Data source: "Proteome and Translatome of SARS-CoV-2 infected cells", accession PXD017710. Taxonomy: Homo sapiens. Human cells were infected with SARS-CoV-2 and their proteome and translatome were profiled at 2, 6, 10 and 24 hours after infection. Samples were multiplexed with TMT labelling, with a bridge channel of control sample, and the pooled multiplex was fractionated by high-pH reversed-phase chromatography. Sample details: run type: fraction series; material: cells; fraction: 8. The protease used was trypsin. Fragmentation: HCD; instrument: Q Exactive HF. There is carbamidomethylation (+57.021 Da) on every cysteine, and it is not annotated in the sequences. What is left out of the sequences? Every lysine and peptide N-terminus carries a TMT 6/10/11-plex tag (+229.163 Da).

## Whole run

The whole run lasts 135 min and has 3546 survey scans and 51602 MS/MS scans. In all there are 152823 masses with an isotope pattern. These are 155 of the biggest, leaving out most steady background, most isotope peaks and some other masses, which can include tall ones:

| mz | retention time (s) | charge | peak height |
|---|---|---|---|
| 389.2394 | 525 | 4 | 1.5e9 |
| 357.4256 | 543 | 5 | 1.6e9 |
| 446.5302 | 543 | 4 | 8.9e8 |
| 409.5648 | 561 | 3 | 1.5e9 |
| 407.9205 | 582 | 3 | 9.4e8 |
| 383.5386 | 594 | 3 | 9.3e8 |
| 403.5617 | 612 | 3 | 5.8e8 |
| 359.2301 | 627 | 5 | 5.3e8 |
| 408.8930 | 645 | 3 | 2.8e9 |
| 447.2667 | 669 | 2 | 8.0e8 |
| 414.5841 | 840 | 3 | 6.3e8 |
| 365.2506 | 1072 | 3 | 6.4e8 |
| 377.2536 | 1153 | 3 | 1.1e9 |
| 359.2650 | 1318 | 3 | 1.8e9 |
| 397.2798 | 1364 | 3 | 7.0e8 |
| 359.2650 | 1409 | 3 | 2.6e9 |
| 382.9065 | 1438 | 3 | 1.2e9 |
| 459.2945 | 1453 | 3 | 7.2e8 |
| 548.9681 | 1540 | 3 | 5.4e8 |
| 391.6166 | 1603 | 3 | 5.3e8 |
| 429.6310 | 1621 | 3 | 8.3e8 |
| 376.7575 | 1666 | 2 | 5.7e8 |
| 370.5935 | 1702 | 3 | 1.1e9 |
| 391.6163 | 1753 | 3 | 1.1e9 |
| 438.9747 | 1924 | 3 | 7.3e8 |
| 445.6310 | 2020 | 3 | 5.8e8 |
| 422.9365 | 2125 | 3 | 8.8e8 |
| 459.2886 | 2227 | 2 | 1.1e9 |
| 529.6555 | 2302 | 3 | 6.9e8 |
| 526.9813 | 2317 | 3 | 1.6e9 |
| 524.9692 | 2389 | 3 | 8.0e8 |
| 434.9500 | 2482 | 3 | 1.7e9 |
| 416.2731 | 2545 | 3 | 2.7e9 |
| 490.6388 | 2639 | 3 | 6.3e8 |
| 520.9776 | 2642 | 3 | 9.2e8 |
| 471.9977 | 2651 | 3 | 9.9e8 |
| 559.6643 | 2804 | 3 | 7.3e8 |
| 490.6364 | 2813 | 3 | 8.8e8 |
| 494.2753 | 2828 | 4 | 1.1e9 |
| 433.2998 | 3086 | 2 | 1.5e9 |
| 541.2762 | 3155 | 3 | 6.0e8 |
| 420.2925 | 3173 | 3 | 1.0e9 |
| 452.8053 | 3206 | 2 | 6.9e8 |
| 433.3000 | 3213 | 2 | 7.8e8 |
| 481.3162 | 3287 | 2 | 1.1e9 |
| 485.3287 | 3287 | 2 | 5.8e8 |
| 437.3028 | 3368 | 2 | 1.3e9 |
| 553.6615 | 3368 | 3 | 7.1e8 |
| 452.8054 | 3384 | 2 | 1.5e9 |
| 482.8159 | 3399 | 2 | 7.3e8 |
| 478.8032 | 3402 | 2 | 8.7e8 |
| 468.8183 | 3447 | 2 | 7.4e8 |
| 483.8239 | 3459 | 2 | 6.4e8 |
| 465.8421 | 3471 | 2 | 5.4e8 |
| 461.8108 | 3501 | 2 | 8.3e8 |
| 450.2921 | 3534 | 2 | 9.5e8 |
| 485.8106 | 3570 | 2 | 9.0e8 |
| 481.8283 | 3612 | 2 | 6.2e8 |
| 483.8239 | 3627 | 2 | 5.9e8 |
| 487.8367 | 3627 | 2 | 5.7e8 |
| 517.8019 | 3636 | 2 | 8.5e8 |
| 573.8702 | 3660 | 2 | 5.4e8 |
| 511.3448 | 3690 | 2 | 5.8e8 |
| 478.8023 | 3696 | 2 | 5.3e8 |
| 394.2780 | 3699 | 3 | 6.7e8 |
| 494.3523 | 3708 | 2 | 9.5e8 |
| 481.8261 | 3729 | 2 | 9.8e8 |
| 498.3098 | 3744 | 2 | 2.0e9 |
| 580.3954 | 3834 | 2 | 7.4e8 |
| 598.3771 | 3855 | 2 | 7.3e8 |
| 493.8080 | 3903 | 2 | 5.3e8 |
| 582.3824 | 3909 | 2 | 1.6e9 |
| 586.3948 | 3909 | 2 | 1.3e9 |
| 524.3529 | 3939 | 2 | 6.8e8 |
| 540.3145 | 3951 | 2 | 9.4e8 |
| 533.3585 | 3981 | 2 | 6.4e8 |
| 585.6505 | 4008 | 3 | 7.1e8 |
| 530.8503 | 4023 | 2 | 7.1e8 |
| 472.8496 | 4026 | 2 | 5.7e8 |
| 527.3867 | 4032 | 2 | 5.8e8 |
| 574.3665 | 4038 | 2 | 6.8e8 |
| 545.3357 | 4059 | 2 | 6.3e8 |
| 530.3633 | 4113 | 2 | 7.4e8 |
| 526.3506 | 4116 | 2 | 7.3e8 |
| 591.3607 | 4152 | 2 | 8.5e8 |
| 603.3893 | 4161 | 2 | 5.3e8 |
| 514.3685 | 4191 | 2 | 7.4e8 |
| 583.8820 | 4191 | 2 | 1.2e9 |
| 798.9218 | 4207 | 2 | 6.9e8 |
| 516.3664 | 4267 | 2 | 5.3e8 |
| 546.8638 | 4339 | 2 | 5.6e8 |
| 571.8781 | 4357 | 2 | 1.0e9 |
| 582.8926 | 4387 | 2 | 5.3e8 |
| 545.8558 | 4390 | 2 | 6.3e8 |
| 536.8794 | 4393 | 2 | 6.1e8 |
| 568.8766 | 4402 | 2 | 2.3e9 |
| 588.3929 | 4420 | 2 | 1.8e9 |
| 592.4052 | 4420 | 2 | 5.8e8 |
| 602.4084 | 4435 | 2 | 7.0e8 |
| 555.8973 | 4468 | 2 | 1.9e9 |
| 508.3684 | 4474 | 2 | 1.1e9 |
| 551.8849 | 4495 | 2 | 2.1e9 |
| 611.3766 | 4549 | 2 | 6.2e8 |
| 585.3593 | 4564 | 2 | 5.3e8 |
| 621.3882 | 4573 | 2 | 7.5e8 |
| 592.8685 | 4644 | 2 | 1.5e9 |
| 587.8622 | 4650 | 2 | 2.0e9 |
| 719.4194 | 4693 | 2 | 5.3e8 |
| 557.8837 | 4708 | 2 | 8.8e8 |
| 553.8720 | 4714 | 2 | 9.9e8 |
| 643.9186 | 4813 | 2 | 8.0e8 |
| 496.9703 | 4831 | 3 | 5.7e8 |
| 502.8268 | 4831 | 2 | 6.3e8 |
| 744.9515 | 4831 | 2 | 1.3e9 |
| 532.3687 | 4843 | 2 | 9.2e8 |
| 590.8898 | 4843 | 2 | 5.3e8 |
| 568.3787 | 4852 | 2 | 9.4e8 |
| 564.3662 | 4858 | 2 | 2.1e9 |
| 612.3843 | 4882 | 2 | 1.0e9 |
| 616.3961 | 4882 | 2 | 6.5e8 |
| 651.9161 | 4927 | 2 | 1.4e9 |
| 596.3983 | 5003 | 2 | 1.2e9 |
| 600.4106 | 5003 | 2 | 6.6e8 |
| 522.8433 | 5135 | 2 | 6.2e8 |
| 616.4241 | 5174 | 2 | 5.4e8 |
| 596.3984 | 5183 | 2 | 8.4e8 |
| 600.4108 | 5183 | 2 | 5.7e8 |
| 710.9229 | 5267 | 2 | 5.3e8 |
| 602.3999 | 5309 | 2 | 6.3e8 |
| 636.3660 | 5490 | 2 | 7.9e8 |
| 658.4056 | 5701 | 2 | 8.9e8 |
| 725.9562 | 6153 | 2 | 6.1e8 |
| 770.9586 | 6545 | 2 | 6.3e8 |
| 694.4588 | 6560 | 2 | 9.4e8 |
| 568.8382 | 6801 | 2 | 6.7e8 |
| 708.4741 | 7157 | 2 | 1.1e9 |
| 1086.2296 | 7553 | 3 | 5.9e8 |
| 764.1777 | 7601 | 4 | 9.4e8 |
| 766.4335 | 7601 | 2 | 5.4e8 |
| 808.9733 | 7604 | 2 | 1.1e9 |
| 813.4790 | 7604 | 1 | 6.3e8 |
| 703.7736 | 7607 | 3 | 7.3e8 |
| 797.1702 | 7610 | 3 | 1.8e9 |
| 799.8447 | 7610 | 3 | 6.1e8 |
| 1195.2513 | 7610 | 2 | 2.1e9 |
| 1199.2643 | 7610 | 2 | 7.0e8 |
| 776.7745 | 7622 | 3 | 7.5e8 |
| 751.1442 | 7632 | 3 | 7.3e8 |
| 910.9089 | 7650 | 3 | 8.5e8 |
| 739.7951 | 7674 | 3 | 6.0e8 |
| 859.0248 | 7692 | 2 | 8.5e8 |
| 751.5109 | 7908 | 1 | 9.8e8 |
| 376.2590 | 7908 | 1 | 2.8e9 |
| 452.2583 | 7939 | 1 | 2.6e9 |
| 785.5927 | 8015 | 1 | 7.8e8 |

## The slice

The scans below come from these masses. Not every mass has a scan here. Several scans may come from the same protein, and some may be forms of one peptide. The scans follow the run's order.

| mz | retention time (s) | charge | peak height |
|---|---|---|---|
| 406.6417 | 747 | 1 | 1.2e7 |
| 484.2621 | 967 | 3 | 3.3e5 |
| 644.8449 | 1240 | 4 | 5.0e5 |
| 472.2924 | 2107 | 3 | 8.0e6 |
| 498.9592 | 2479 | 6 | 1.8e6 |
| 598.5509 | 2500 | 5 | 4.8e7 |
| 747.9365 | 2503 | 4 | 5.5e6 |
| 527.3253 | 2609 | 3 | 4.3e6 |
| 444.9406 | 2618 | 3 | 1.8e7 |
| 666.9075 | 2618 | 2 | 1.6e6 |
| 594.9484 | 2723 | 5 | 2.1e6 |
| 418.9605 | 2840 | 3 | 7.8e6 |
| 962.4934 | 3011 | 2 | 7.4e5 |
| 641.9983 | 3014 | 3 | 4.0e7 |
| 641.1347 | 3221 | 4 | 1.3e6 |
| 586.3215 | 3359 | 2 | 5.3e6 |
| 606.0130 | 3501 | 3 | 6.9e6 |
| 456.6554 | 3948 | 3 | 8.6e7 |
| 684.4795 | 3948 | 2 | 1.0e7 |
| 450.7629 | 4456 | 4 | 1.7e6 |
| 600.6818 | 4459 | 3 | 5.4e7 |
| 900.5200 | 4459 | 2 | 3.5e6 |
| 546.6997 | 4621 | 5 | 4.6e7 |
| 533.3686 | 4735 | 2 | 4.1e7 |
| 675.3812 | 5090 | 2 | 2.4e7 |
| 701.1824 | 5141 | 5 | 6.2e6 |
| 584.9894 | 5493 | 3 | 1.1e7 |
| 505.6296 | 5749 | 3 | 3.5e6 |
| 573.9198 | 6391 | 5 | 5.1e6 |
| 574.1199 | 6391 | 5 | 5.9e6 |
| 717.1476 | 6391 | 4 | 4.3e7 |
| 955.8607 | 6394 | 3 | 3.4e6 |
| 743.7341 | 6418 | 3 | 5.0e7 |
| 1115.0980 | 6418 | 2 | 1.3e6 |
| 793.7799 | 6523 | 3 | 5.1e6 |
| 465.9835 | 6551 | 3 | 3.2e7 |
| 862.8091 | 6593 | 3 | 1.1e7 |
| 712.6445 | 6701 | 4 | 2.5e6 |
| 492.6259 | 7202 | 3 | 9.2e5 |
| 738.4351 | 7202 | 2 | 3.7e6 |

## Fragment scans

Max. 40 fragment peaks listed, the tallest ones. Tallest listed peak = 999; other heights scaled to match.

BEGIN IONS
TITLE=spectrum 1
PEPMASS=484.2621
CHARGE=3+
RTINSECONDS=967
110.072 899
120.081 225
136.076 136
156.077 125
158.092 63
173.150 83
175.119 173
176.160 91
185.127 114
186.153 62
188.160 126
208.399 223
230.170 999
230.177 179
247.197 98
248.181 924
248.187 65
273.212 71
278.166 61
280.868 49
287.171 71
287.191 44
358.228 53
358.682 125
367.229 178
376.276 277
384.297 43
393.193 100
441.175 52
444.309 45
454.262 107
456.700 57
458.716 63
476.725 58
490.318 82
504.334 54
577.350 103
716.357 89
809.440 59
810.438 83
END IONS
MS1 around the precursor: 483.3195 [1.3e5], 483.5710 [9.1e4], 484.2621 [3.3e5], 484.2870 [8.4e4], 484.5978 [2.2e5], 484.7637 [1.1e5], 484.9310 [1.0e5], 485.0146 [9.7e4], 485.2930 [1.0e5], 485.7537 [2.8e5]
Fragment ions:
- 230.170: cleaved tag
- 110.072: Imm-H
- 376.276: y1
- 120.081: Imm-F
- 367.229: b1
- 358.682: b4^2
- 454.262: b2
- 577.350: y3
- 393.193: b5-18^2
- 716.357: b4
- 490.318: y2
Call: HSFDSASNK
Estimated probability: 0.99
Protein: N-acetyltransferase ESCO1 (ESCO1, Q5FWF5)

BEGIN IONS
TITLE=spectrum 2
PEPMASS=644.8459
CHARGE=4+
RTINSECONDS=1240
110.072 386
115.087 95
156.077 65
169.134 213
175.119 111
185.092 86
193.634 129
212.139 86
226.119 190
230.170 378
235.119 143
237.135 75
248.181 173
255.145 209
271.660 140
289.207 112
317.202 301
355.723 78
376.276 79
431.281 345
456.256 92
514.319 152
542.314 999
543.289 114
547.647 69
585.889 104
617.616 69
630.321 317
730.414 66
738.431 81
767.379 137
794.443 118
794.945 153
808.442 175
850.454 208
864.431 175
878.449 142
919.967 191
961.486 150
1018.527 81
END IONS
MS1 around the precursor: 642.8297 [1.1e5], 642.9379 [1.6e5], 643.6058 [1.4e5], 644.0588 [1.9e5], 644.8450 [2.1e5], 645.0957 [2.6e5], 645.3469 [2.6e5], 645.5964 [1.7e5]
Fragment ions:
- 542.314: b3
- 110.072: Imm-H
- 230.170: cleaved tag
- 630.321: y6
- 317.202: b1
- 255.145: y2-17
- 919.967: y17^2
- 226.119: PQ internal
- 864.431: y8
- 808.442: b13^2
- 514.319: a3
- 961.486: y9
- 235.119: PH internal
- 767.379: y7
- 543.289: y5
- 289.207: a1
- 175.119: y1
- 456.256: y4
- 185.092: PS internal
- 738.431: b5
Call: SPQPVPSPRPQSQPPHSSPSPR
Estimated probability: 0.90
Protein: Histone acetyltransferase p300 (EP300, Q09472)

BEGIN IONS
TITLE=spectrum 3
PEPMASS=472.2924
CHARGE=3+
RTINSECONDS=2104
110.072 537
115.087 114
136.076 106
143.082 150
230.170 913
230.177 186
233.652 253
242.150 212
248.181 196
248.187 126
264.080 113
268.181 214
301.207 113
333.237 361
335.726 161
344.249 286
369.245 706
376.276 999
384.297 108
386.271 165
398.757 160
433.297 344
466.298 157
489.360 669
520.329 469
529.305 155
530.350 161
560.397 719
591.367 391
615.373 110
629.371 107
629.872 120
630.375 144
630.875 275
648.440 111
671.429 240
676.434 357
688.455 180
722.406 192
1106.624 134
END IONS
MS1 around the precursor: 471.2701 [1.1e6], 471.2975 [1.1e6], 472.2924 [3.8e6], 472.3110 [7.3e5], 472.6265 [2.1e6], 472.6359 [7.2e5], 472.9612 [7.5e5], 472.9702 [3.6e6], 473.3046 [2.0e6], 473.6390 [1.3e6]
Fragment ions:
- 376.276: y1
- 230.170: cleaved tag
- 520.329: y3
- 591.367: y4
- 676.434: b4-17
- 433.297: y2
- 233.652: b2-17^2
- 722.406: y5
- 386.271: b1
- 466.298: b2-17
Call: RPPLMASGK
Estimated probability: 0.99
Protein: DNA-directed RNA polymerase I subunit RPA1 (POLR1A, O95602)

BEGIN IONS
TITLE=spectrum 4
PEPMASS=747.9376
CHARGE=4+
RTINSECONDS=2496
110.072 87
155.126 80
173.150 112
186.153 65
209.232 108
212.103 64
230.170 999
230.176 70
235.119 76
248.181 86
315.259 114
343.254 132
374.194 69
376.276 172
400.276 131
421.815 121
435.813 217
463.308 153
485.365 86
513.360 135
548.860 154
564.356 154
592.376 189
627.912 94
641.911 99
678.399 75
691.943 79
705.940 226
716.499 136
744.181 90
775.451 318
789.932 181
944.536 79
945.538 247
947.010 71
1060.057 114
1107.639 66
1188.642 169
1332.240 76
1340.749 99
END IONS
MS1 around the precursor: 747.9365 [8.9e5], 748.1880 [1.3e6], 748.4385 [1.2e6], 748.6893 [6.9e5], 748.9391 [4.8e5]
Fragment ions:
- 230.170: cleaved tag
- 775.451: y5
- 705.940: b9^2
- 435.813: b4^2
- 592.376: b7^2
- 789.932: y12^2
- 376.276: y1
- 1188.642: y9
- 548.860: b6^2
- 564.356: y3
- 463.308: y2
- 513.360: b3
- 343.254: b1
- 400.276: b2
- 1060.057: y17^2
- 315.259: a1
- 641.911: b8^2
- 110.072: Imm-H
- 485.365: a3
- 235.119: PH internal
- 678.399: y4
- 947.010: y15^2
- 1107.639: b16^2
- 212.103: NP internal
Call: LGIKPESVQPHRPTTNPNTSK
Estimated probability: 0.99
Protein: Cysteine and glycine-rich protein 2 (CSRP2, Q16527)

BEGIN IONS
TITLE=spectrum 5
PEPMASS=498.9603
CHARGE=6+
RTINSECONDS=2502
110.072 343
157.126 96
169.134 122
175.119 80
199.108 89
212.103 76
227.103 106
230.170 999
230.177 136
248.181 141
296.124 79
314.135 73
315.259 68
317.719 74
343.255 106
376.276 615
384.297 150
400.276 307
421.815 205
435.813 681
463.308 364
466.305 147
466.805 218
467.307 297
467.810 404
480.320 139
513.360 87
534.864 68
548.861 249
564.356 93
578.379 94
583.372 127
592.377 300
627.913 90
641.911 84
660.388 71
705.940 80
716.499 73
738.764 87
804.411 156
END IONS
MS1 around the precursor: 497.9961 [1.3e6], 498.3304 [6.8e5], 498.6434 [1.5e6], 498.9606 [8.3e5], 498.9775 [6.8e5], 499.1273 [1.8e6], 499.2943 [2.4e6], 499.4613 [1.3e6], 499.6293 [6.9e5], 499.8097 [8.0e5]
Same neutral mass as scan 4, at another charge and at about the same time. The peaks in common include scan 4's b4^2, b6^2, b7^2, b8^2, b9^2, y1, y2 and y3.
Fragment ions:
- 230.170: cleaved tag
- 435.813: b4^2
- 376.276: y1
- 463.308: y2
- 110.072: Imm-H
- 400.276: b2
- 592.377: b7^2
- 548.861: b6^2
- 583.372: b7-18^2
- 343.255: b1
- 227.103: PE internal
- 564.356: y3
- 199.108: PT internal
- 738.764: b16^3
- 513.360: b3
- 641.911: b8^2
- 705.940: b9^2
- 296.124: PES-18 internal
- 212.103: NP internal
- 314.135: PES internal
- 660.388: y4-18
- 315.259: a1
Call: LGIKPESVQPHRPTTNPNTSK
Estimated probability: 0.99
Protein: Cysteine and glycine-rich protein 2 (CSRP2, Q16527)

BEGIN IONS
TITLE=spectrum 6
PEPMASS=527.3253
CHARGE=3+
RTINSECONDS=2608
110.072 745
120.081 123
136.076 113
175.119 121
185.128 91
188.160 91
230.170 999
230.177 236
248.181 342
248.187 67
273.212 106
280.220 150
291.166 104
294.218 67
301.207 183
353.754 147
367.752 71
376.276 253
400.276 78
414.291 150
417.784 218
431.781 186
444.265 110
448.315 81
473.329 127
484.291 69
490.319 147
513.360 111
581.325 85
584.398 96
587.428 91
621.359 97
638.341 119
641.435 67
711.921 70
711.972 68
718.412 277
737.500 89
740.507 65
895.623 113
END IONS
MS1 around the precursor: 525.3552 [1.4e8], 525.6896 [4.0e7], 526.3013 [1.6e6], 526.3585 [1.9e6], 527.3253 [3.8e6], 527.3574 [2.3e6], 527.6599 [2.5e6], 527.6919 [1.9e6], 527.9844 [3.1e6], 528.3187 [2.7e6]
Fragment ions:
- 230.170: cleaved tag
- 718.412: y4
- 376.276: y1
- 431.781: b3^2
- 490.319: y2
- 120.081: Imm-F
- 621.359: y3
- 587.428: b1
- 367.752: b2^2
- 294.218: b1^2
Call: KFQPMNK
Estimated probability: 0.99
Protein: Sperm-associated antigen 7 (SPAG7, O75391)

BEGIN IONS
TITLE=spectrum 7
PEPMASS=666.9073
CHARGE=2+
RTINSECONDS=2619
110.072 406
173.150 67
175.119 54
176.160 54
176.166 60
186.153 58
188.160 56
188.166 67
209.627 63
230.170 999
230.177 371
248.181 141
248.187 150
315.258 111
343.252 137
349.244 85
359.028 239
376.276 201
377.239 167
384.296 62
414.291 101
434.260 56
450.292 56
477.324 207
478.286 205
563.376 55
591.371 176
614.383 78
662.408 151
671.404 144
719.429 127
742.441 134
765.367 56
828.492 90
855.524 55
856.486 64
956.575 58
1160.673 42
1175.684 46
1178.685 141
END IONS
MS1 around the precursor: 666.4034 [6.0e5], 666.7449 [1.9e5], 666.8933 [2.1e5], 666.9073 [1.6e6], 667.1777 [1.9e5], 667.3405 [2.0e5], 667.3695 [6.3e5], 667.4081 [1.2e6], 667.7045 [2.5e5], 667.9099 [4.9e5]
Fragment ions:
- 230.170: cleaved tag
- 110.072: Imm-H
- 477.324: y2
- 478.286: b2
- 376.276: y1
- 591.371: b3
- 377.239: b1
- 662.408: b4
- 671.404: y4
- 742.441: y5
- 719.429: b5
- 828.492: a6
- 349.244: a1
- 614.383: y3
- 856.486: b6
- 956.575: y7
- 450.292: a2
- 563.376: a3
- 855.524: y6
Call: FTLAGHTK
Estimated probability: 0.99
Protein: WD repeat-containing protein 5 (WDR5, P61964)

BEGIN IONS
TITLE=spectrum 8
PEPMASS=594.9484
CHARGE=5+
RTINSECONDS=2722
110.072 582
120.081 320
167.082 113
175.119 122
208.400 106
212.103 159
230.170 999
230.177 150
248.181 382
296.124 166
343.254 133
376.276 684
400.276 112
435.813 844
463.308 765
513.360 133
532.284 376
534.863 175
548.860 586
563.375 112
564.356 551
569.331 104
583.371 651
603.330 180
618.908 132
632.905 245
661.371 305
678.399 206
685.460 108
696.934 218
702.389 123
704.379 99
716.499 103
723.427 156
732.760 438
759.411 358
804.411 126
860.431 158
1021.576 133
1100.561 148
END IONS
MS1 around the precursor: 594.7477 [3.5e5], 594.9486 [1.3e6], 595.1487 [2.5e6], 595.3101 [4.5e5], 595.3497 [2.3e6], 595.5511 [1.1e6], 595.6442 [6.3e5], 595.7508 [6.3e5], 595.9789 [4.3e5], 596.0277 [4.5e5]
Relative to scan 5, this peptide measures about 18.01 Da lighter. The peaks in common include that scan's b1, b2, b3, b4^2, b6^2, y1, y2 and y3. Moved by the same mass, divided by the ion's charge: scan 5's b7^2 to 583.371, b8^2 to 632.905, b9^2 to 696.934, b16^3 to 732.760.
Fragment ions:
- 230.170: cleaved tag
- 435.813: b4^2
- 463.308: y2
- 376.276: y1
- 583.371: b7^2
- 548.860: b6^2
- 110.072: Imm-H
- 564.356: y3
- 732.760: b16^3
- 661.371: y4-17
- 632.905: b8^2
- 696.934: b9^2
- 678.399: y4
- 296.124: PES(-18.01) internal
- 212.103: NP internal
- 343.254: b1
- 513.360: b3
- 400.276: b2
Call: LGIKPES(-18.01)VQPHRPTTNPNTSK
Estimated probability: 0.90
Protein: Cysteine and glycine-rich protein 2 (CSRP2, Q16527)

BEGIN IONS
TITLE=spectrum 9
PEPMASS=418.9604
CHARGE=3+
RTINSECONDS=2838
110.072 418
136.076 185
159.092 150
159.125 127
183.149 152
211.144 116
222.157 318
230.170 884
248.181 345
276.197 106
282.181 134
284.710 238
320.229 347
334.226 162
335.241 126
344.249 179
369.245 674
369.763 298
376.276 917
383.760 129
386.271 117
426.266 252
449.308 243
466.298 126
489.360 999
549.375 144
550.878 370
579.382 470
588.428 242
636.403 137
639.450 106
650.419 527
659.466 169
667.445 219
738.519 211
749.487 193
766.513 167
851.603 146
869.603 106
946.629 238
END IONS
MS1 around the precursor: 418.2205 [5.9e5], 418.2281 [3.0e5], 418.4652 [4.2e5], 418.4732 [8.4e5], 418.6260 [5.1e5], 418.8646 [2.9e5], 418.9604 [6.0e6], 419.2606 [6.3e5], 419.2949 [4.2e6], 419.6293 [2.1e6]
Fragment ions:
- 489.360: y2
- 376.276: y1
- 230.170: cleaved tag
- 650.419: b4-17
- 579.382: b3-17
- 588.428: y3
- 667.445: b4
- 738.519: a5
- 749.487: b5-17
- 659.466: y4
- 766.513: b5
- 334.226: b4^2
- 183.149: PI-28 internal
- 282.181: PIA internal
- 383.760: b5^2
- 466.298: b2-17
- 386.271: b1
- 211.144: PI internal
- 639.450: a4
- 869.603: y6
Call: RPIAVIK
Estimated probability: 0.60
Alternative assignments: RPLAVLK 0.35
Leucine and isoleucine cannot be told apart here.
Protein: RNA-splicing ligase RtcB homolog (RTCB, Q9Y3I0) (or a close relative)

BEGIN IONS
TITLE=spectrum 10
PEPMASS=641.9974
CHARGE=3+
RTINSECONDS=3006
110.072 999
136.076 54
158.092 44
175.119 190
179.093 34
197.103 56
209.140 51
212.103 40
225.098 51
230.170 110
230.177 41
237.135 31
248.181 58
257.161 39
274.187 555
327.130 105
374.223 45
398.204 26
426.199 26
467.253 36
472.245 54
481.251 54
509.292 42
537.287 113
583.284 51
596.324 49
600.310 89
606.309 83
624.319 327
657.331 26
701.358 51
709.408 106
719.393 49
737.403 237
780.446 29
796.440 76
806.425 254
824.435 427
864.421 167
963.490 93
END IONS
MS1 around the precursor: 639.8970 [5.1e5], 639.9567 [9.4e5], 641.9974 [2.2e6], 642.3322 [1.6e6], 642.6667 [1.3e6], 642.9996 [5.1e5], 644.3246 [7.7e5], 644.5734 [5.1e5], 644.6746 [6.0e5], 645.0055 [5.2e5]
Fragment ions:
- 110.072: Imm-H
- 274.187: y2
- 824.435: b6
- 624.319: b4
- 806.425: b6-18
- 737.403: b5
- 175.119: y1
- 864.421: y7
- 537.287: b3
- 230.170: cleaved tag
- 709.408: a5
- 327.130: PND internal
- 963.490: y8
- 600.310: y5
- 606.309: b4-18
- 796.440: a6
- 197.103: SH-28 internal
- 472.245: b7-18^2
- 136.076: Imm-Y
- 481.251: b7^2
- 225.098: SH internal
- 701.358: y6
- 583.284: y5-17
- 209.140: HV-28 internal
- 719.393: b5-18
- 596.324: a4
- 374.223: b2
- 158.092: y1-17
- 509.292: a3
- 212.103: PN internal
- 257.161: y2-17
- 237.135: HV internal
- 426.199: PNDV internal
Call: GSYSLSHVYTPNDVR
Estimated probability: 0.99
Protein: Beta-hexosaminidase subunit beta (HEXB, P07686)

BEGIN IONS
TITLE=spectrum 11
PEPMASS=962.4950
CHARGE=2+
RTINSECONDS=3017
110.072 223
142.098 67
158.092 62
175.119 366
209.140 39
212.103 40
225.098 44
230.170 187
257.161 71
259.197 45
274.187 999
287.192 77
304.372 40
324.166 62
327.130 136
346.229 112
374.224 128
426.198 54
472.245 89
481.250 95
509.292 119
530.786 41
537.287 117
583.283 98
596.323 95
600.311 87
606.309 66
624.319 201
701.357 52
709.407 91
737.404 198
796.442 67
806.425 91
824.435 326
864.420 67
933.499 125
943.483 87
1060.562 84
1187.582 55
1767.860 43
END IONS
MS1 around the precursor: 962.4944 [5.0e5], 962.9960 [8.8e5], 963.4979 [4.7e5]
Same neutral mass as scan 10, in a different charge state and at about the same time. The peaks in common include scan 10's b5, b6, b7^2, y1, y2, y5, y6 and y7.
Fragment ions:
- 274.187: y2
- 175.119: y1
- 824.435: b6
- 110.072: Imm-H
- 624.319: b4
- 737.404: b5
- 230.170: cleaved tag
- 327.130: PND internal
- 374.224: b2
- 509.292: a3
- 537.287: b3
- 346.229: a2
- 583.283: y5-17
- 481.250: b7^2
- 596.323: a4
- 709.407: a5
- 806.425: b6-18
- 472.245: b7-18^2
- 600.311: y5
- 943.483: b7-18
- 1060.562: b8
- 287.192: b1
- 257.161: y2-17
- 796.442: a6
- 864.420: y7
- 606.309: b4-18
- 158.092: y1-17
- 324.166: SHV internal
- 1187.582: y10
- 426.198: PNDV internal
- 701.357: y6
- 259.197: a1
- 225.098: SH internal
- 530.786: b8^2
- 212.103: PN internal
Call: GSYSLSHVYTPNDVR
Estimated probability: 0.99
Protein: Beta-hexosaminidase subunit beta (HEXB, P07686)

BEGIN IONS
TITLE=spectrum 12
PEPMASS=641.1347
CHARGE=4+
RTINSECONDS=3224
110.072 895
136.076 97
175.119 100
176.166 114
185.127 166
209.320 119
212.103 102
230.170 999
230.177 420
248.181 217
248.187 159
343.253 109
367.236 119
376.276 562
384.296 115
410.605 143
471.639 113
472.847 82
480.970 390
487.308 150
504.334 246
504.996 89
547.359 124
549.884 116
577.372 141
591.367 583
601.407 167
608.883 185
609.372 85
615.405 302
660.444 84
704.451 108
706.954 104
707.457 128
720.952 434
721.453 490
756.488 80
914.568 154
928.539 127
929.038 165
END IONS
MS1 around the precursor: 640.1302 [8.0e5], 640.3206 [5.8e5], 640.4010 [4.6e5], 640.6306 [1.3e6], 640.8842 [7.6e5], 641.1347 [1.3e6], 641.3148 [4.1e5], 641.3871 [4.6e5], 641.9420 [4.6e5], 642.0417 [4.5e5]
Fragment ions:
- 230.170: cleaved tag
- 591.367: y3
- 376.276: y1
- 721.453: b7^2 M+1
- 720.952: b7^2
- 480.970: b7^3
- 615.405: b5^2
- 504.334: y2
- 929.038: b11^2 M+1
- 487.308: y2-17
- 410.605: b5^3
- 928.539: b11^2
- 549.884: b4^2
- 704.451: y4
- 472.847: b2^2
Call: KKPGMPNVSNDLSQK via the M+2 peak
Estimated probability: 0.99
Protein: Histone acetyltransferase p300 (EP300, Q09472)

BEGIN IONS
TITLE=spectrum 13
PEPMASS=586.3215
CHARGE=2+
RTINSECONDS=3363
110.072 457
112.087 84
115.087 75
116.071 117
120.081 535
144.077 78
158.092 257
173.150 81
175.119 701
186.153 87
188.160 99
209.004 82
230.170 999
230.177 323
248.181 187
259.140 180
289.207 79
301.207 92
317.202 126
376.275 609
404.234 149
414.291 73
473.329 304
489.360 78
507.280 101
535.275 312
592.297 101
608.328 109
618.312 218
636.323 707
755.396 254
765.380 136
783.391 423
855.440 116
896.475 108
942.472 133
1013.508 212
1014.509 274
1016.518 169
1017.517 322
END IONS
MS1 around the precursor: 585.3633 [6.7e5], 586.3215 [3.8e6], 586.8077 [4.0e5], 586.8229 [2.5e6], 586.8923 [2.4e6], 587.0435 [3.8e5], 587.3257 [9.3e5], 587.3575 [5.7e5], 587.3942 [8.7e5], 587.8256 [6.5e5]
Fragment ions:
- 230.170: cleaved tag
- 636.323: b4
- 175.119: y1
- 120.081: Imm-F
- 783.391: b5
- 535.275: b3
- 158.092: y1-17
- 755.396: a5
- 618.312: b4-18
- 259.140: y2-17
- 404.234: b2
- 765.380: b5-18
- 317.202: b1
- 855.440: y7
- 608.328: a4
- 896.475: b6
- 507.280: a3
- 112.087: Imm-R-17
- 289.207: a1
Call: SSMTFLTR
Estimated probability: 0.99
Protein: RNA-splicing ligase RtcB homolog (RTCB, Q9Y3I0)

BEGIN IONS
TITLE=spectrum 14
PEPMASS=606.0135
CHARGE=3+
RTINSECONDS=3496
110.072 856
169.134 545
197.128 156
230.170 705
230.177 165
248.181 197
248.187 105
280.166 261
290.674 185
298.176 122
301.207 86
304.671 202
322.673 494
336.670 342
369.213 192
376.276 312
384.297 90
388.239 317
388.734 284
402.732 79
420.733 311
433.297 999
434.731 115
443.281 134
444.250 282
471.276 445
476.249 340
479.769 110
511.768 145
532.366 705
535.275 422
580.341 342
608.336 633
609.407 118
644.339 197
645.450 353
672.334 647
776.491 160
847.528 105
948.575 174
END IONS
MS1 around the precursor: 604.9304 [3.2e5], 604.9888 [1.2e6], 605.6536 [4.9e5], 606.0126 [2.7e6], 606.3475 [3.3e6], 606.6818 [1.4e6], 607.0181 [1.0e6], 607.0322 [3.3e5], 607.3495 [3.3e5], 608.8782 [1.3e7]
Fragment ions:
- 433.297: y2
- 110.072: Imm-H
- 230.170: cleaved tag
- 532.366: y3
- 672.334: b4
- 608.336: b4-64
- 169.134: PV-28 internal
- 471.276: b3-64
- 535.275: b3
- 645.450: y4
- 336.670: b4^2
- 476.249: b7-18^2
- 388.239: b2
- 376.276: y1
- 280.166: PVT-18 internal
- 644.339: a4
- 369.213: PVTA internal
- 948.575: y7
- 776.491: y5
- 197.128: PV internal
- 511.768: b8-18^2
- 298.176: PVT internal
- 434.731: b6^2
- 847.528: y6
- 301.207: b1
Call: ASM(+15.99)HPVTAMLVGK
Estimated probability: 0.99
Protein: Leukotriene A-4 hydrolase (LTA4H, P09960)

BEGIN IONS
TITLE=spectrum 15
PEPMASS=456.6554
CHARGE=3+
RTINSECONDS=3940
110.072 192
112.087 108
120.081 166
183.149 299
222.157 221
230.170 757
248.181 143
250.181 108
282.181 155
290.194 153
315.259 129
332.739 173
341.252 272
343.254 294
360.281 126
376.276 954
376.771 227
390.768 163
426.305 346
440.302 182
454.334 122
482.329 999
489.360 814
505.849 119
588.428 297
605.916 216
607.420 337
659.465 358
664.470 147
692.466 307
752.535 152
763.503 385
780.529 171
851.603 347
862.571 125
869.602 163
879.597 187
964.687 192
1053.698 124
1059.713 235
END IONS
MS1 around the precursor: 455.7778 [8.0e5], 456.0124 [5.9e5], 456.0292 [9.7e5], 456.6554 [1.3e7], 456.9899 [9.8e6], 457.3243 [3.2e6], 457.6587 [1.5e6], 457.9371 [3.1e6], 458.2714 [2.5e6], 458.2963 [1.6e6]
Fragment ions:
- 482.329: b2-17
- 376.276: y1
- 489.360: y2
- 230.170: cleaved tag
- 763.503: b5-17
- 659.465: y4
- 851.603: a6
- 692.466: b4-17
- 588.428: y3
- 343.254: b1
- 879.597: b6
- 440.302: b6^2
- 780.529: b5
- 390.768: b5^2
- 869.602: y6
- 282.181: PIA internal
- 290.194: b3-17^2
- 752.535: a5
- 315.259: a1
- 862.571: b6-17
- 250.181: b2^2
- 112.087: Imm-R-17
Call: LRPIAVIK
Estimated probability: 0.99
Protein: RNA-splicing ligase RtcB homolog (RTCB, Q9Y3I0)

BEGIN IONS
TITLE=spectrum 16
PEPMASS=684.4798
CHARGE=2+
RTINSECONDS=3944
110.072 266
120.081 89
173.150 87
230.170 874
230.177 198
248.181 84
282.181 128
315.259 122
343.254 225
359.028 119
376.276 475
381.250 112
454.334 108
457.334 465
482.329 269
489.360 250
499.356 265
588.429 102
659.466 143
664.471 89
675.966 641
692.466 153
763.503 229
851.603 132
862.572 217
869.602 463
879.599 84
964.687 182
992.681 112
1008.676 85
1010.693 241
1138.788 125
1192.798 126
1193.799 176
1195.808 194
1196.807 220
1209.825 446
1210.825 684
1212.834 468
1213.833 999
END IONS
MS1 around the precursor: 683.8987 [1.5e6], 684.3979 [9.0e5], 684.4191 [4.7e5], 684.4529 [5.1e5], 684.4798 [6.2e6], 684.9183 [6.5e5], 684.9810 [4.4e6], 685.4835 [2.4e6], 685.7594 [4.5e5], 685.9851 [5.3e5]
The same neutral mass as scan 15, in a different charge state and at about the same time. Shared peaks include scan 15's b1, b6, y1, y2, y3, y4 and y6.
Fragment ions:
- 230.170: cleaved tag
- 675.966: prec-17^2
- 376.276: y1
- 869.602: y6
- 482.329: b2-17
- 499.356: b2
- 489.360: y2
- 763.503: b5-17
- 343.254: b1
- 862.572: b6-17
- 964.687: a7
- 692.466: b4-17
- 659.466: y4
- 851.603: a6
- 282.181: PIA internal
- 315.259: a1
- 992.681: b7
- 381.250: PIAV internal
- 588.429: y3
- 1008.676: y7-17
- 879.599: b6
Call: LRPIAVIK
Estimated probability: 0.99
Protein: RNA-splicing ligase RtcB homolog (RTCB, Q9Y3I0)

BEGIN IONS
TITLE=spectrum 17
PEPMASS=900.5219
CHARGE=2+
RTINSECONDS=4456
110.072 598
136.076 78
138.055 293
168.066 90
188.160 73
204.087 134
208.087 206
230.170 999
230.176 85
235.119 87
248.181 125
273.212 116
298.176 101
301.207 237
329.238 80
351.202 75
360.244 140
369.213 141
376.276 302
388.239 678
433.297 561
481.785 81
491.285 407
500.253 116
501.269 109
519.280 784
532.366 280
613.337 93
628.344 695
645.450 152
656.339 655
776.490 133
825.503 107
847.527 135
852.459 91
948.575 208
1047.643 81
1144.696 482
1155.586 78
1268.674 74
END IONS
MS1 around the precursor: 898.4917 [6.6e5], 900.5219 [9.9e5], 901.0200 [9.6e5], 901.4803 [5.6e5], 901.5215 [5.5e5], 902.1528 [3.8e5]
Against scan 14, the neutral mass is about 15.99 Da lighter. Recurring here: scan 14's b2, y1, y2, y3, y4, y5, y6 and y7. Shifted by that mass: scan 14's b3 to 519.280, b4 to 656.339.
Fragment ions:
- 230.170: cleaved tag
- 519.280: b3
- 628.344: a4
- 388.239: b2
- 656.339: b4
- 110.072: Imm-H
- 433.297: y2
- 1144.696: y9
- 491.285: a3
- 376.276: y1
- 532.366: y3
- 301.207: b1
- 948.575: y7
- 645.450: y4
- 369.213: PVTA internal
- 360.244: a2
- 847.527: y6
- 776.490: y5
- 273.212: a1
- 500.253: PVTAM internal
- 501.269: b3-18
- 298.176: PVT internal
- 613.337: PVTAML internal
- 852.459: b6
- 235.119: HP internal
- 1047.643: y8
- 1155.586: b9
- 1268.674: b10
Call: ASMHPVTAMLVGK
Estimated probability: 0.99
Protein: Leukotriene A-4 hydrolase (LTA4H, P09960)

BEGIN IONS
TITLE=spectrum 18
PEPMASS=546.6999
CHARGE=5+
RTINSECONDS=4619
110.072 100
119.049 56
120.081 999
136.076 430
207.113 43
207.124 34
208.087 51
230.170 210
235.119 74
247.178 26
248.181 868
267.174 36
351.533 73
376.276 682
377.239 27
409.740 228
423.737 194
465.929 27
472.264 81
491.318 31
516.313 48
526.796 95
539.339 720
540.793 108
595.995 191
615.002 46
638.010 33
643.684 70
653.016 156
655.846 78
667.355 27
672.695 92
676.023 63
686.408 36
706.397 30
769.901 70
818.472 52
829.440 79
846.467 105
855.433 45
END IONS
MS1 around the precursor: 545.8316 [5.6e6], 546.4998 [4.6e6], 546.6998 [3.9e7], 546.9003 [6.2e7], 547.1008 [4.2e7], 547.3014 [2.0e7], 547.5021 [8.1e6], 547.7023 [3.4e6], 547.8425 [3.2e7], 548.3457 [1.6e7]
Fragment ions: no assignments
Call: none found

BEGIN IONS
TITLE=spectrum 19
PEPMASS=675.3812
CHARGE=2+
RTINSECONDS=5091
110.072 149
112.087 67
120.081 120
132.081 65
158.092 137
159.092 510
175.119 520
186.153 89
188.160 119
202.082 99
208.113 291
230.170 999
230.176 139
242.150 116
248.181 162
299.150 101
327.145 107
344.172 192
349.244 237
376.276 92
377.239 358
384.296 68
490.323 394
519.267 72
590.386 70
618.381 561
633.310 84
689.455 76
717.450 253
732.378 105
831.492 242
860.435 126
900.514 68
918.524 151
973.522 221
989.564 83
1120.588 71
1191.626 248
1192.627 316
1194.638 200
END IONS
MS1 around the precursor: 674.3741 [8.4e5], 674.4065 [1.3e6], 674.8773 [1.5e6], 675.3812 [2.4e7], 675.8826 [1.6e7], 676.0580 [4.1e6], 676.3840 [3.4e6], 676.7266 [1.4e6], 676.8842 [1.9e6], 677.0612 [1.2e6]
Fragment ions:
- 230.170: cleaved tag
- 618.381: b3
- 175.119: y1
- 159.092: Imm-W
- 490.323: b2
- 377.239: b1
- 717.450: b4
- 831.492: b5
- 349.244: a1
- 973.522: y8
- 344.172: y2-17
- 918.524: b6
- 158.092: y1-17
- 860.435: y7
- 120.081: Imm-F
- 242.150: LQ internal
- 732.378: y6
- 202.082: NS internal
- 633.310: y5
- 989.564: b7
- 689.455: a4
- 519.267: y4
- 590.386: a3
- 900.514: b6-18
- 112.087: Imm-R-17
Call: FLQVNSAWR
Estimated probability: 0.99
Protein: Dol-P-Man:Man(7)GlcNAc(2)-PP-Dol alpha-1,6-mannosyltransferase (ALG12, Q9BV10)

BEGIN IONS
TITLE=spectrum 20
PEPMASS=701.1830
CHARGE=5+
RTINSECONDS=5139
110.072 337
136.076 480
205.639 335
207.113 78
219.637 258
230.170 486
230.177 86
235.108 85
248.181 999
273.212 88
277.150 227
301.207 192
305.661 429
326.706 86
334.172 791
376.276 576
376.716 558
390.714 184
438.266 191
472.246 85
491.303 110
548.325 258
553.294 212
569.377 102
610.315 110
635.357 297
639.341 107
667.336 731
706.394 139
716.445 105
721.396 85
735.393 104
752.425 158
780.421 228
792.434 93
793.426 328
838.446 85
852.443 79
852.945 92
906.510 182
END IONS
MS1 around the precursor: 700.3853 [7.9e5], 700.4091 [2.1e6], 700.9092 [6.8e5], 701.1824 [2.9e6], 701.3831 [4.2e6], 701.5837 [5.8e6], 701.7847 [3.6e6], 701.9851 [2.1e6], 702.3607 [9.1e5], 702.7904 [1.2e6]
Fragment ions: no assignments
Call: unknown

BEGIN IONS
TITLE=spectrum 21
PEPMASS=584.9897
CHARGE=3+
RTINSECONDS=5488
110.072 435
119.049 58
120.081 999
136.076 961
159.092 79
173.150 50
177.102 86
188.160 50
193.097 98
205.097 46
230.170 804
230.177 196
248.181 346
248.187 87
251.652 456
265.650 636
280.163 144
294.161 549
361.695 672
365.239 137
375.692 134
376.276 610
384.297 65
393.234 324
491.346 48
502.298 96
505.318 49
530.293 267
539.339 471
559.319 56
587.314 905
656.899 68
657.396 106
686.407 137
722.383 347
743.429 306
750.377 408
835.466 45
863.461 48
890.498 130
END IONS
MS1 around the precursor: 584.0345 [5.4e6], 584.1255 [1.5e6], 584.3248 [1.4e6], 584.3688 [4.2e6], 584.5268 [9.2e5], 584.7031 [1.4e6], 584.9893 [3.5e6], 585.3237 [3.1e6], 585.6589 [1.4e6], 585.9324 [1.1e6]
Fragment ions:
- 120.081: Imm-F
- 136.076: Imm-Y
- 587.314: b3
- 230.170: cleaved tag
- 265.650: b2^2
- 376.276: y1
- 294.161: b3^2
- 539.339: y2
- 110.072: Imm-H
- 750.377: b4
- 722.383: a4
- 393.234: b1
- 743.429: y4
- 530.293: b2
- 365.239: a1
- 686.407: y3
- 375.692: b4^2
- 890.498: y5
- 502.298: y6^2
- 177.102: FG-28 internal
- 559.319: a3
- 863.461: b5
- 205.097: FG internal
- 835.466: a5
Call: YHGYIFGFYK
Estimated probability: 0.99
Protein: Beta-hexosaminidase subunit beta (HEXB, P07686)

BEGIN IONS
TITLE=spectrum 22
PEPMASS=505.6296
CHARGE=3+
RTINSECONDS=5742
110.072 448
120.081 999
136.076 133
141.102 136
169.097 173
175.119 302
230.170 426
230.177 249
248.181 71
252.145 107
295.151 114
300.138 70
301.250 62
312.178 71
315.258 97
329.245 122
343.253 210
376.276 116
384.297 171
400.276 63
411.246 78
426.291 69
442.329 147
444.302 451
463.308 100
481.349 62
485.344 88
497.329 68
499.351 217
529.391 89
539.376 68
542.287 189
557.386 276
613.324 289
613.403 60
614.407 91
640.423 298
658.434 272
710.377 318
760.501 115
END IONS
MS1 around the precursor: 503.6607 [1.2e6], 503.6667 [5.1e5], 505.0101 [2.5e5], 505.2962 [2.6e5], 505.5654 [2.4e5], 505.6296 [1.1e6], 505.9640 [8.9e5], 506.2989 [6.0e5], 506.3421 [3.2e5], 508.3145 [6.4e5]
Fragment ions:
- 120.081: Imm-F
- 444.302: b2
- 110.072: Imm-H
- 230.170: cleaved tag
- 710.377: y6
- 175.119: y1
- 640.423: b4-18
- 613.324: y5
- 557.386: b3
- 658.434: b4
- 343.253: b1
- 542.287: y4
- 169.097: PA internal
- 141.102: PA-28 internal
- 295.151: y2-17
- 315.258: a1
- 529.391: a3
- 411.246: y3
- 312.178: y2
- 300.138: PAM internal
- 426.291: b2-18
- 539.376: b3-18
Call: LTITFPAMVHR
Estimated probability: 0.99
Protein: DNA-directed RNA polymerase I subunit RPA1 (POLR1A, O95602)

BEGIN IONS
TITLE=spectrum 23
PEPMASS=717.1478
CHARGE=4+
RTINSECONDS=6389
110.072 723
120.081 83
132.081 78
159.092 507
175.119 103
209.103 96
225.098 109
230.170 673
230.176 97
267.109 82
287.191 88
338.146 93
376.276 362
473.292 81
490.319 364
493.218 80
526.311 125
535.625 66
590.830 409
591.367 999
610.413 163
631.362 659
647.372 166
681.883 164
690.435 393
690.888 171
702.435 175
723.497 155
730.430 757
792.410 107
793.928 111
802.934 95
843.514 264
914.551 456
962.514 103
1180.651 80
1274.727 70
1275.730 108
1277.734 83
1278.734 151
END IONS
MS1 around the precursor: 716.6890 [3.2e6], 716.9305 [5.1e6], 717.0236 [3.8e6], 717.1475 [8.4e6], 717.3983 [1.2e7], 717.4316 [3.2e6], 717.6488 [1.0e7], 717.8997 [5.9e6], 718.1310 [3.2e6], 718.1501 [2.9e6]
Fragment ions:
- 591.367: y3
- 730.430: b5
- 110.072: Imm-H
- 230.170: cleaved tag
- 631.362: b4
- 159.092: Imm-W
- 914.551: b7
- 590.830: b9^2
- 690.435: y4
- 490.319: y2
- 376.276: y1
- 843.514: b6
- 702.435: a5
- 690.888: b11^2
- 647.372: b10^2
- 681.883: b11-18^2
- 526.311: b8^2
- 793.928: b13-18^2
- 225.098: SH internal
- 1275.730: b10-18
- 209.103: AH internal
- 802.934: b13^2
- 338.146: AHE internal
- 267.109: HE internal
- 473.292: y2-17
- 1180.651: b9
- 535.625: b13^3
Call: SLSNVIAHEISHSWTGNLVTNK
Estimated probability: 0.99
Protein: Leukotriene A-4 hydrolase (LTA4H, P09960)

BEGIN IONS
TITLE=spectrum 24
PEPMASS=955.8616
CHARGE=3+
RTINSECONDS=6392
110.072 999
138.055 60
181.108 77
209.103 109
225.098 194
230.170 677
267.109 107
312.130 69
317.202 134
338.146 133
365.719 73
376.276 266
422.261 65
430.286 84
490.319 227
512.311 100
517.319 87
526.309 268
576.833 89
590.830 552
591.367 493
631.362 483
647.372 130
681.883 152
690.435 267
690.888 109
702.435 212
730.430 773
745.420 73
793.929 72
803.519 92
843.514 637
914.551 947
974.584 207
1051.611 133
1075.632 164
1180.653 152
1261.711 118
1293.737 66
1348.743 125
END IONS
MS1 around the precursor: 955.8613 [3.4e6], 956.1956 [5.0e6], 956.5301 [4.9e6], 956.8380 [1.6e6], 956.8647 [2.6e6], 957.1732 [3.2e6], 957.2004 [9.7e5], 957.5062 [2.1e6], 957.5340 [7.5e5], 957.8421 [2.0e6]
The same neutral mass as scan 23, at another charge and at about the same time. Recurring here: scan 23's b9, b9^2, b10^2, b11^2, y1, y2, y3 and y4.
Fragment ions:
- 110.072: Imm-H
- 914.551: b7
- 730.430: b5
- 230.170: cleaved tag
- 843.514: b6
- 590.830: b9^2
- 591.367: y3
- 631.362: b4
- 526.309: b8^2
- 690.435: y4
- 376.276: y1
- 490.319: y2
- 702.435: a5
- 974.584: y7
- 225.098: SH internal
- 1075.632: y8
- 1180.653: b9
- 681.883: b11-18^2
- 317.202: b1
- 338.146: AHE internal
- 1051.611: b8
- 647.372: b10^2
- 1348.743: y10
- 1261.711: y9
- 690.888: b11^2
- 209.103: AH internal
- 267.109: HE internal
- 803.519: y5
- 517.319: b3
- 430.286: b2
- 181.108: AH-28 internal
- 793.929: b13-18^2
- 312.130: SHS internal
- 1293.737: b10
Call: SLSNVIAHEISHSWTGNLVTNK
Estimated probability: 0.99
Protein: Leukotriene A-4 hydrolase (LTA4H, P09960)

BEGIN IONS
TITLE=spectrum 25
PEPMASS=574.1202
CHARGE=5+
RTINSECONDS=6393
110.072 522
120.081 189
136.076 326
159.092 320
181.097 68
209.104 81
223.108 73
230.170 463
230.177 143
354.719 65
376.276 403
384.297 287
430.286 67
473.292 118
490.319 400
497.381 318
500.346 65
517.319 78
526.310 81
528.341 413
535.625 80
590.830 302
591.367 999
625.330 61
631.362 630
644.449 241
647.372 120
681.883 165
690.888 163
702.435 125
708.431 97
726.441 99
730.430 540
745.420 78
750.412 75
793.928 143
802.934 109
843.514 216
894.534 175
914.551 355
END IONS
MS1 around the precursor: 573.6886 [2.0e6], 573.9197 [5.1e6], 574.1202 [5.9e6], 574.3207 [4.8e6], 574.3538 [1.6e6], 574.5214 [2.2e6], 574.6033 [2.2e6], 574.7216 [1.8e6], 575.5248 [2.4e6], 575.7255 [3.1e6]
Fragment ions:
- 591.367: y3
- 631.362: b4
- 730.430: b5
- 110.072: Imm-H
- 230.170: cleaved tag
- 376.276: y1
- 490.319: y2
- 914.551: b7
- 159.092: Imm-W
- 590.830: b9^2
- 843.514: b6
- 681.883: b11-18^2
- 690.888: b11^2
- 793.928: b13-18^2
- 702.435: a5
- 647.372: b10^2
- 473.292: y2-17
- 802.934: b13^2
- 526.310: b8^2
- 209.104: AH internal
- 535.625: b13^3
- 517.319: b3
- 750.412: b12-18^2
- 430.286: b2
Call: SLSNVIAHEISHSWTGNLVTNK via the M+1 peak
Estimated probability: 0.99
Protein: Leukotriene A-4 hydrolase (LTA4H, P09960)

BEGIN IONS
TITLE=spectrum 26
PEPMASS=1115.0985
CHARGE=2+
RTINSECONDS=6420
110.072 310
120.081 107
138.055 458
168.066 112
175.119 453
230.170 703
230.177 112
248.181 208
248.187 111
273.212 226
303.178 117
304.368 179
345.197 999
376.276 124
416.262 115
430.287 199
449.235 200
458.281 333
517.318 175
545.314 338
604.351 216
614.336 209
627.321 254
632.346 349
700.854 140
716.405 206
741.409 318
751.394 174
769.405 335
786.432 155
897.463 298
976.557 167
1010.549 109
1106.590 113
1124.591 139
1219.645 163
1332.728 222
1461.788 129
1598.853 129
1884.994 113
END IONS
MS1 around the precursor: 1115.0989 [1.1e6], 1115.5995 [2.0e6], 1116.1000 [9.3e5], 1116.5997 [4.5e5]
Fragment ions:
- 345.197: b1
- 230.170: cleaved tag
- 175.119: y1
- 632.346: b4
- 545.314: b3
- 769.405: b5
- 458.281: b2
- 741.409: a5
- 110.072: Imm-H
- 897.463: b6
- 627.321: b9^2
- 1332.728: y11
- 604.351: a4
- 614.336: b4-18
- 716.405: y6
- 430.287: a2
- 751.394: b5-18
- 976.557: y8
- 1219.645: y10
- 700.854: b10^2
- 1124.591: b8
- 303.178: y2
- 416.262: y3
- 1106.590: prec-17^2
- 1884.994: y16
- 1010.549: b7
- 120.081: Imm-F
Call: DLSSHQLNEFLAQTLQR
Estimated probability: 0.99
Protein: Leukotriene A-4 hydrolase (LTA4H, P09960)

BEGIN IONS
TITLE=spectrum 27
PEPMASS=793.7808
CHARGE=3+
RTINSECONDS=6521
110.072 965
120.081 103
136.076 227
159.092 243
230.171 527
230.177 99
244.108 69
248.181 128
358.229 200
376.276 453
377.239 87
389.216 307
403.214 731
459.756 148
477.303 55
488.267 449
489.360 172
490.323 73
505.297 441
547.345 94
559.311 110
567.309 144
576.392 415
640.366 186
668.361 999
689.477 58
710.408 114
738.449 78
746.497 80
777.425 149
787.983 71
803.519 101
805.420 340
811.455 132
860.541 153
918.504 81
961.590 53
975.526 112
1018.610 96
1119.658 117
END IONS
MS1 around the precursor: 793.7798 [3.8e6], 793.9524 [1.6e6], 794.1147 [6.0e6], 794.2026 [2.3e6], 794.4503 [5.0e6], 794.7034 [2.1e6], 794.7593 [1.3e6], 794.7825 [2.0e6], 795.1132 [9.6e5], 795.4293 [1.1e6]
Fragment ions:
- 668.361: b3
- 110.072: Imm-H
- 403.214: b4^2
- 230.171: cleaved tag
- 376.276: y1
- 488.267: b6^2
- 505.297: b2
- 576.392: y3
- 805.420: b4
- 159.092: Imm-W
- 136.076: Imm-Y
- 358.229: b1
- 640.366: a3
- 489.360: y2
- 860.541: y7
- 777.425: a4
- 459.756: b5^2
- 1119.658: y10
- 975.526: b6
- 120.081: Imm-F
- 803.519: y6
- 1018.610: y9
- 918.504: b5
- 746.497: y5
- 244.108: GW internal
- 689.477: y4
- 477.303: a2
- 961.590: y8
Call: QFYHLGWVTGTGGGISLK
Estimated probability: 0.99
Protein: Methylthioribulose-1-phosphate dehydratase (APIP, Q96GX9)

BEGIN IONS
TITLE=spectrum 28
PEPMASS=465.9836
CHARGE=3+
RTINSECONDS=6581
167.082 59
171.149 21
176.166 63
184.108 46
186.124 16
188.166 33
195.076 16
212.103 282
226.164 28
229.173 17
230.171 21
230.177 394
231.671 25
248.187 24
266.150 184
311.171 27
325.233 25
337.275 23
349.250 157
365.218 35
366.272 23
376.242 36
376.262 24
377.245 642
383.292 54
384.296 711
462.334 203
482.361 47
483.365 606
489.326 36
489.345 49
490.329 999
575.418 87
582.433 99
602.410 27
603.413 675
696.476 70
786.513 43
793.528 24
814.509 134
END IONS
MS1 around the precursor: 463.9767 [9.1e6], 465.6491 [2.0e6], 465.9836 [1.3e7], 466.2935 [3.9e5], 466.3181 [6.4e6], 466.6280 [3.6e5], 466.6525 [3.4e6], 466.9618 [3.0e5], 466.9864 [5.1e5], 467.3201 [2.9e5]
Fragment ions: no assignments
Call: no reliable match

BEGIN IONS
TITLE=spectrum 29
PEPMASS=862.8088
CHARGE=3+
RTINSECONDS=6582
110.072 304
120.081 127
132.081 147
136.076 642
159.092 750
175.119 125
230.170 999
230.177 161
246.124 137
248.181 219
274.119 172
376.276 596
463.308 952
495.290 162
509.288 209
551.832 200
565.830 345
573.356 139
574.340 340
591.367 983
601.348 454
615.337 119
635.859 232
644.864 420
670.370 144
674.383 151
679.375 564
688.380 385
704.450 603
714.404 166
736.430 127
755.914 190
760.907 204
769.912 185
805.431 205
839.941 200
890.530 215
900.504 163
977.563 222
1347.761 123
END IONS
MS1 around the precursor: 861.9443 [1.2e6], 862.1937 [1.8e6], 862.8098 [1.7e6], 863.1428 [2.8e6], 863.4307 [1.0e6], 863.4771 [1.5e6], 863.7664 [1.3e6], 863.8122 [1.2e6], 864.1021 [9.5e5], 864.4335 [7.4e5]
Fragment ions:
- 230.170: cleaved tag
- 591.367: y3
- 463.308: y2
- 159.092: Imm-W
- 136.076: Imm-Y
- 704.450: y4
- 376.276: y1
- 679.375: b11-18^2
- 601.348: b9^2
- 644.864: b10^2
- 688.380: b11^2
- 565.830: b8^2
- 574.340: y3-17
- 635.859: b10-18^2
- 977.563: y6
- 890.530: y5
- 509.288: b7^2
- 805.431: b13^2
- 760.907: b12-18^2
- 839.941: b14-18^2
- 769.912: b12^2
- 274.119: SW internal
- 573.356: y3-18
- 246.124: SW-28 internal
- 736.430: b5-17
Call: NRPGVYTLASSYASWIQSK
Estimated probability: 0.99
Protein: Prostasin (PRSS8, Q16651)

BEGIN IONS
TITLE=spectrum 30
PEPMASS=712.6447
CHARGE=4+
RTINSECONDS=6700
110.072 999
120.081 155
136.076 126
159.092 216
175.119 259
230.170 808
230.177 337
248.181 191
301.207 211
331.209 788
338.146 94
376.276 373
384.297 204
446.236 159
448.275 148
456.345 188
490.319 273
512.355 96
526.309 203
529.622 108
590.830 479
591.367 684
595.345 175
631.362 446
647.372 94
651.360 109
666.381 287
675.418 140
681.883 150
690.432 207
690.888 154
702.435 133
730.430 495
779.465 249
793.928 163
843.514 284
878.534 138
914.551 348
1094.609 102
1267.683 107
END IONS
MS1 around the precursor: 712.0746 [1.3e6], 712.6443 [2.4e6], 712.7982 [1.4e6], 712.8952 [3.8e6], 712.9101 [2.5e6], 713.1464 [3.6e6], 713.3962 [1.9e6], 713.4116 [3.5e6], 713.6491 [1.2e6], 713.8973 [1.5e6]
Fragment ions:
- 110.072: Imm-H
- 230.170: cleaved tag
- 591.367: y3
- 730.430: b5
- 590.830: b9^2
- 631.362: b4
- 376.276: y1
- 914.551: b7
- 843.514: b6
- 490.319: y2
- 159.092: Imm-W
- 690.432: y4
- 526.309: b8^2
- 793.928: b13^2
- 690.888: b11^2
- 681.883: b11-18^2
- 702.435: a5
- 529.622: b13^3
- 338.146: AHE internal
- 647.372: b10^2
Call: SLSNVIAHEISHS(-18.01)WTGNLVTNK
Estimated probability: 0.45
Alternative assignments: SLSNVIAHEIS(-18.01)HSWTGNLVTNK 0.45
The doubt is over which residue is modified.
Protein: Leukotriene A-4 hydrolase (LTA4H, P09960)

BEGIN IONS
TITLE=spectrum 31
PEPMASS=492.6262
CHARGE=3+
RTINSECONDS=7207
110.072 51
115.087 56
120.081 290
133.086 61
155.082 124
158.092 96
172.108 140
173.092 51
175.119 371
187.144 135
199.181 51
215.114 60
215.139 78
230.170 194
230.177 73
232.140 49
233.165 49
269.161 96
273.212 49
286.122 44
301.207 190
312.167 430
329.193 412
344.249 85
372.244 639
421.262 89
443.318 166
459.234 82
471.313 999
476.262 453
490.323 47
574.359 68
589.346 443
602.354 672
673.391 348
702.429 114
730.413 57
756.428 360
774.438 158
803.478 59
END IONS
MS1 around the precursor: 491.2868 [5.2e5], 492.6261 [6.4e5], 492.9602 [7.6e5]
Fragment ions:
- 471.313: b3
- 602.354: b4
- 372.244: b2
- 476.262: y4
- 589.346: y5
- 312.167: y3-17
- 329.193: y3
- 175.119: y1
- 756.428: b6-18
- 673.391: b5
- 120.081: Imm-F
- 230.170: cleaved tag
- 301.207: b1
- 443.318: a3
- 774.438: b6
- 187.144: TL-28 internal
- 155.082: PG internal
- 702.429: y6
- 158.092: y1-17
- 344.249: a2
- 459.234: y4-17
- 215.139: TL internal
- 574.359: a4
- 215.114: y2-17
- 803.478: y7
- 173.092: AT internal
- 232.140: y2
- 273.212: a1
Call: AAVMATLLFPGR
Estimated probability: 0.99
Protein: Methylthioribulose-1-phosphate dehydratase (APIP, Q96GX9)

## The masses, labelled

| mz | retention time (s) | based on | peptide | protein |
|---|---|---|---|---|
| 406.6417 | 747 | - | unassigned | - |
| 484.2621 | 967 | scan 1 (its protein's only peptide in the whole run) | HSFDSASNK | ESCO1 (rests on one peptide) |
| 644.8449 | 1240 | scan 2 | SPQPVPSPRPQSQPPHSSPSPR | EP300 |
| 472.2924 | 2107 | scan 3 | RPPLMASGK | POLR1A |
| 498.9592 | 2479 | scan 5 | LGIKPESVQPHRPTTNPNTSK | CSRP2 |
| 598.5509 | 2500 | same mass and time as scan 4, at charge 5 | LGIKPESVQPHRPTTNPNTSK | CSRP2 |
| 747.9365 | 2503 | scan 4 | LGIKPESVQPHRPTTNPNTSK | CSRP2 |
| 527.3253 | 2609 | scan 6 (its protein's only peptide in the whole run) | KFQPMNK | SPAG7 (rests on one peptide) |
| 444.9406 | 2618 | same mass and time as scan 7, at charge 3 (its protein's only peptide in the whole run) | FTLAGHTK | WDR5 (rests on one peptide) |
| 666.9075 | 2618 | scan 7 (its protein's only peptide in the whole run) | FTLAGHTK | WDR5 (rests on one peptide) |
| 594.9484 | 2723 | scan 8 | LGIKPES(-18.01)VQPHRPTTNPNTSK | CSRP2 |
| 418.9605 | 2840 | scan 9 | RPIAVIK (I or L uncertain) | RTCB (or a close relative) |
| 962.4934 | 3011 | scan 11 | GSYSLSHVYTPNDVR | HEXB |
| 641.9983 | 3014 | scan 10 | GSYSLSHVYTPNDVR | HEXB |
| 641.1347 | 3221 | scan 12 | KKPGMPNVSNDLSQK via the M+2 peak | EP300 |
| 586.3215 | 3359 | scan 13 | SSMTFLTR | RTCB |
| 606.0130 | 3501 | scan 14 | ASM(+15.99)HPVTAMLVGK | LTA4H |
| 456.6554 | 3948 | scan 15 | LRPIAVIK | RTCB |
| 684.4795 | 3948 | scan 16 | LRPIAVIK | RTCB |
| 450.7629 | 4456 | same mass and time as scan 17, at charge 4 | ASMHPVTAMLVGK | LTA4H |
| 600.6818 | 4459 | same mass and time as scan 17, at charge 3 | ASMHPVTAMLVGK | LTA4H |
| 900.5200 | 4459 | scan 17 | ASMHPVTAMLVGK | LTA4H |
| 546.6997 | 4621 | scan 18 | unassigned | - |
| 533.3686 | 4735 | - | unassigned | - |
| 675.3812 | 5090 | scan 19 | FLQVNSAWR | ALG12 |
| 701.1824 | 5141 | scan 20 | unassigned | - |
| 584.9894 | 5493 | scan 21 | YHGYIFGFYK | HEXB |
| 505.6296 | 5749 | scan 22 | LTITFPAMVHR | POLR1A |
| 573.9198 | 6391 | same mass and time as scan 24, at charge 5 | SLSNVIAHEISHSWTGNLVTNK | LTA4H |
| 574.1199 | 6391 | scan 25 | SLSNVIAHEISHSWTGNLVTNK via the M+1 peak | LTA4H |
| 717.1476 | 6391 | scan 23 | SLSNVIAHEISHSWTGNLVTNK | LTA4H |
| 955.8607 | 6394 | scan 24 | SLSNVIAHEISHSWTGNLVTNK | LTA4H |
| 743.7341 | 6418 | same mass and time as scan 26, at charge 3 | DLSSHQLNEFLAQTLQR | LTA4H |
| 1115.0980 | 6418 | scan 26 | DLSSHQLNEFLAQTLQR | LTA4H |
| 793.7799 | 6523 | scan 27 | QFYHLGWVTGTGGGISLK | APIP |
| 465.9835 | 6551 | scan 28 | unassigned | - |
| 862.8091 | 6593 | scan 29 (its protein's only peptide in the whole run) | NRPGVYTLASSYASWIQSK | PRSS8 (rests on one peptide) |
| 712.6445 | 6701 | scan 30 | SLSNVIAHEISHS(-18.01)WTGNLVTNK (site uncertain) | LTA4H |
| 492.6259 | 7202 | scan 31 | AAVMATLLFPGR | APIP |
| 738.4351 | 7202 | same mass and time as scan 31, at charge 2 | AAVMATLLFPGR | APIP |

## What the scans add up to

- Scans 2 and 12: 2 peptides of Histone acetyltransferase p300 (EP300, Q09472). These scans cover residues 1569-1583 and 2309-2330 of its 2414 residues.
- Scans 3 and 22: 2 peptides of DNA-directed RNA polymerase I subunit RPA1 (POLR1A, O95602). These scans cover residues 223-233 and 925-933 of its 1720 residues.
- Scans 9, 13, 15 and 16: 3 peptides of RNA-splicing ligase RtcB homolog (RTCB, Q9Y3I0). These scans cover residues 322-329 and 497-504 of its 505 residues. 1 of the peptides could also come from a close relative.
- Scans 10, 11 and 21: 2 peptides of Beta-hexosaminidase subunit beta (HEXB, P07686). These scans cover residues 101-110 and 258-272 of its 556 residues.
- Scans 14, 17, 23, 24, 25, 26 and 30: 3 peptides of Leukotriene A-4 hydrolase (LTA4H, P09960). These scans cover residues 289-310, 494-510 and 594-606 of its 611 residues.
- Scans 27 and 31: 2 peptides of Methylthioribulose-1-phosphate dehydratase (APIP, Q96GX9). These scans cover residues 34-51 and 120-131 of its 242 residues.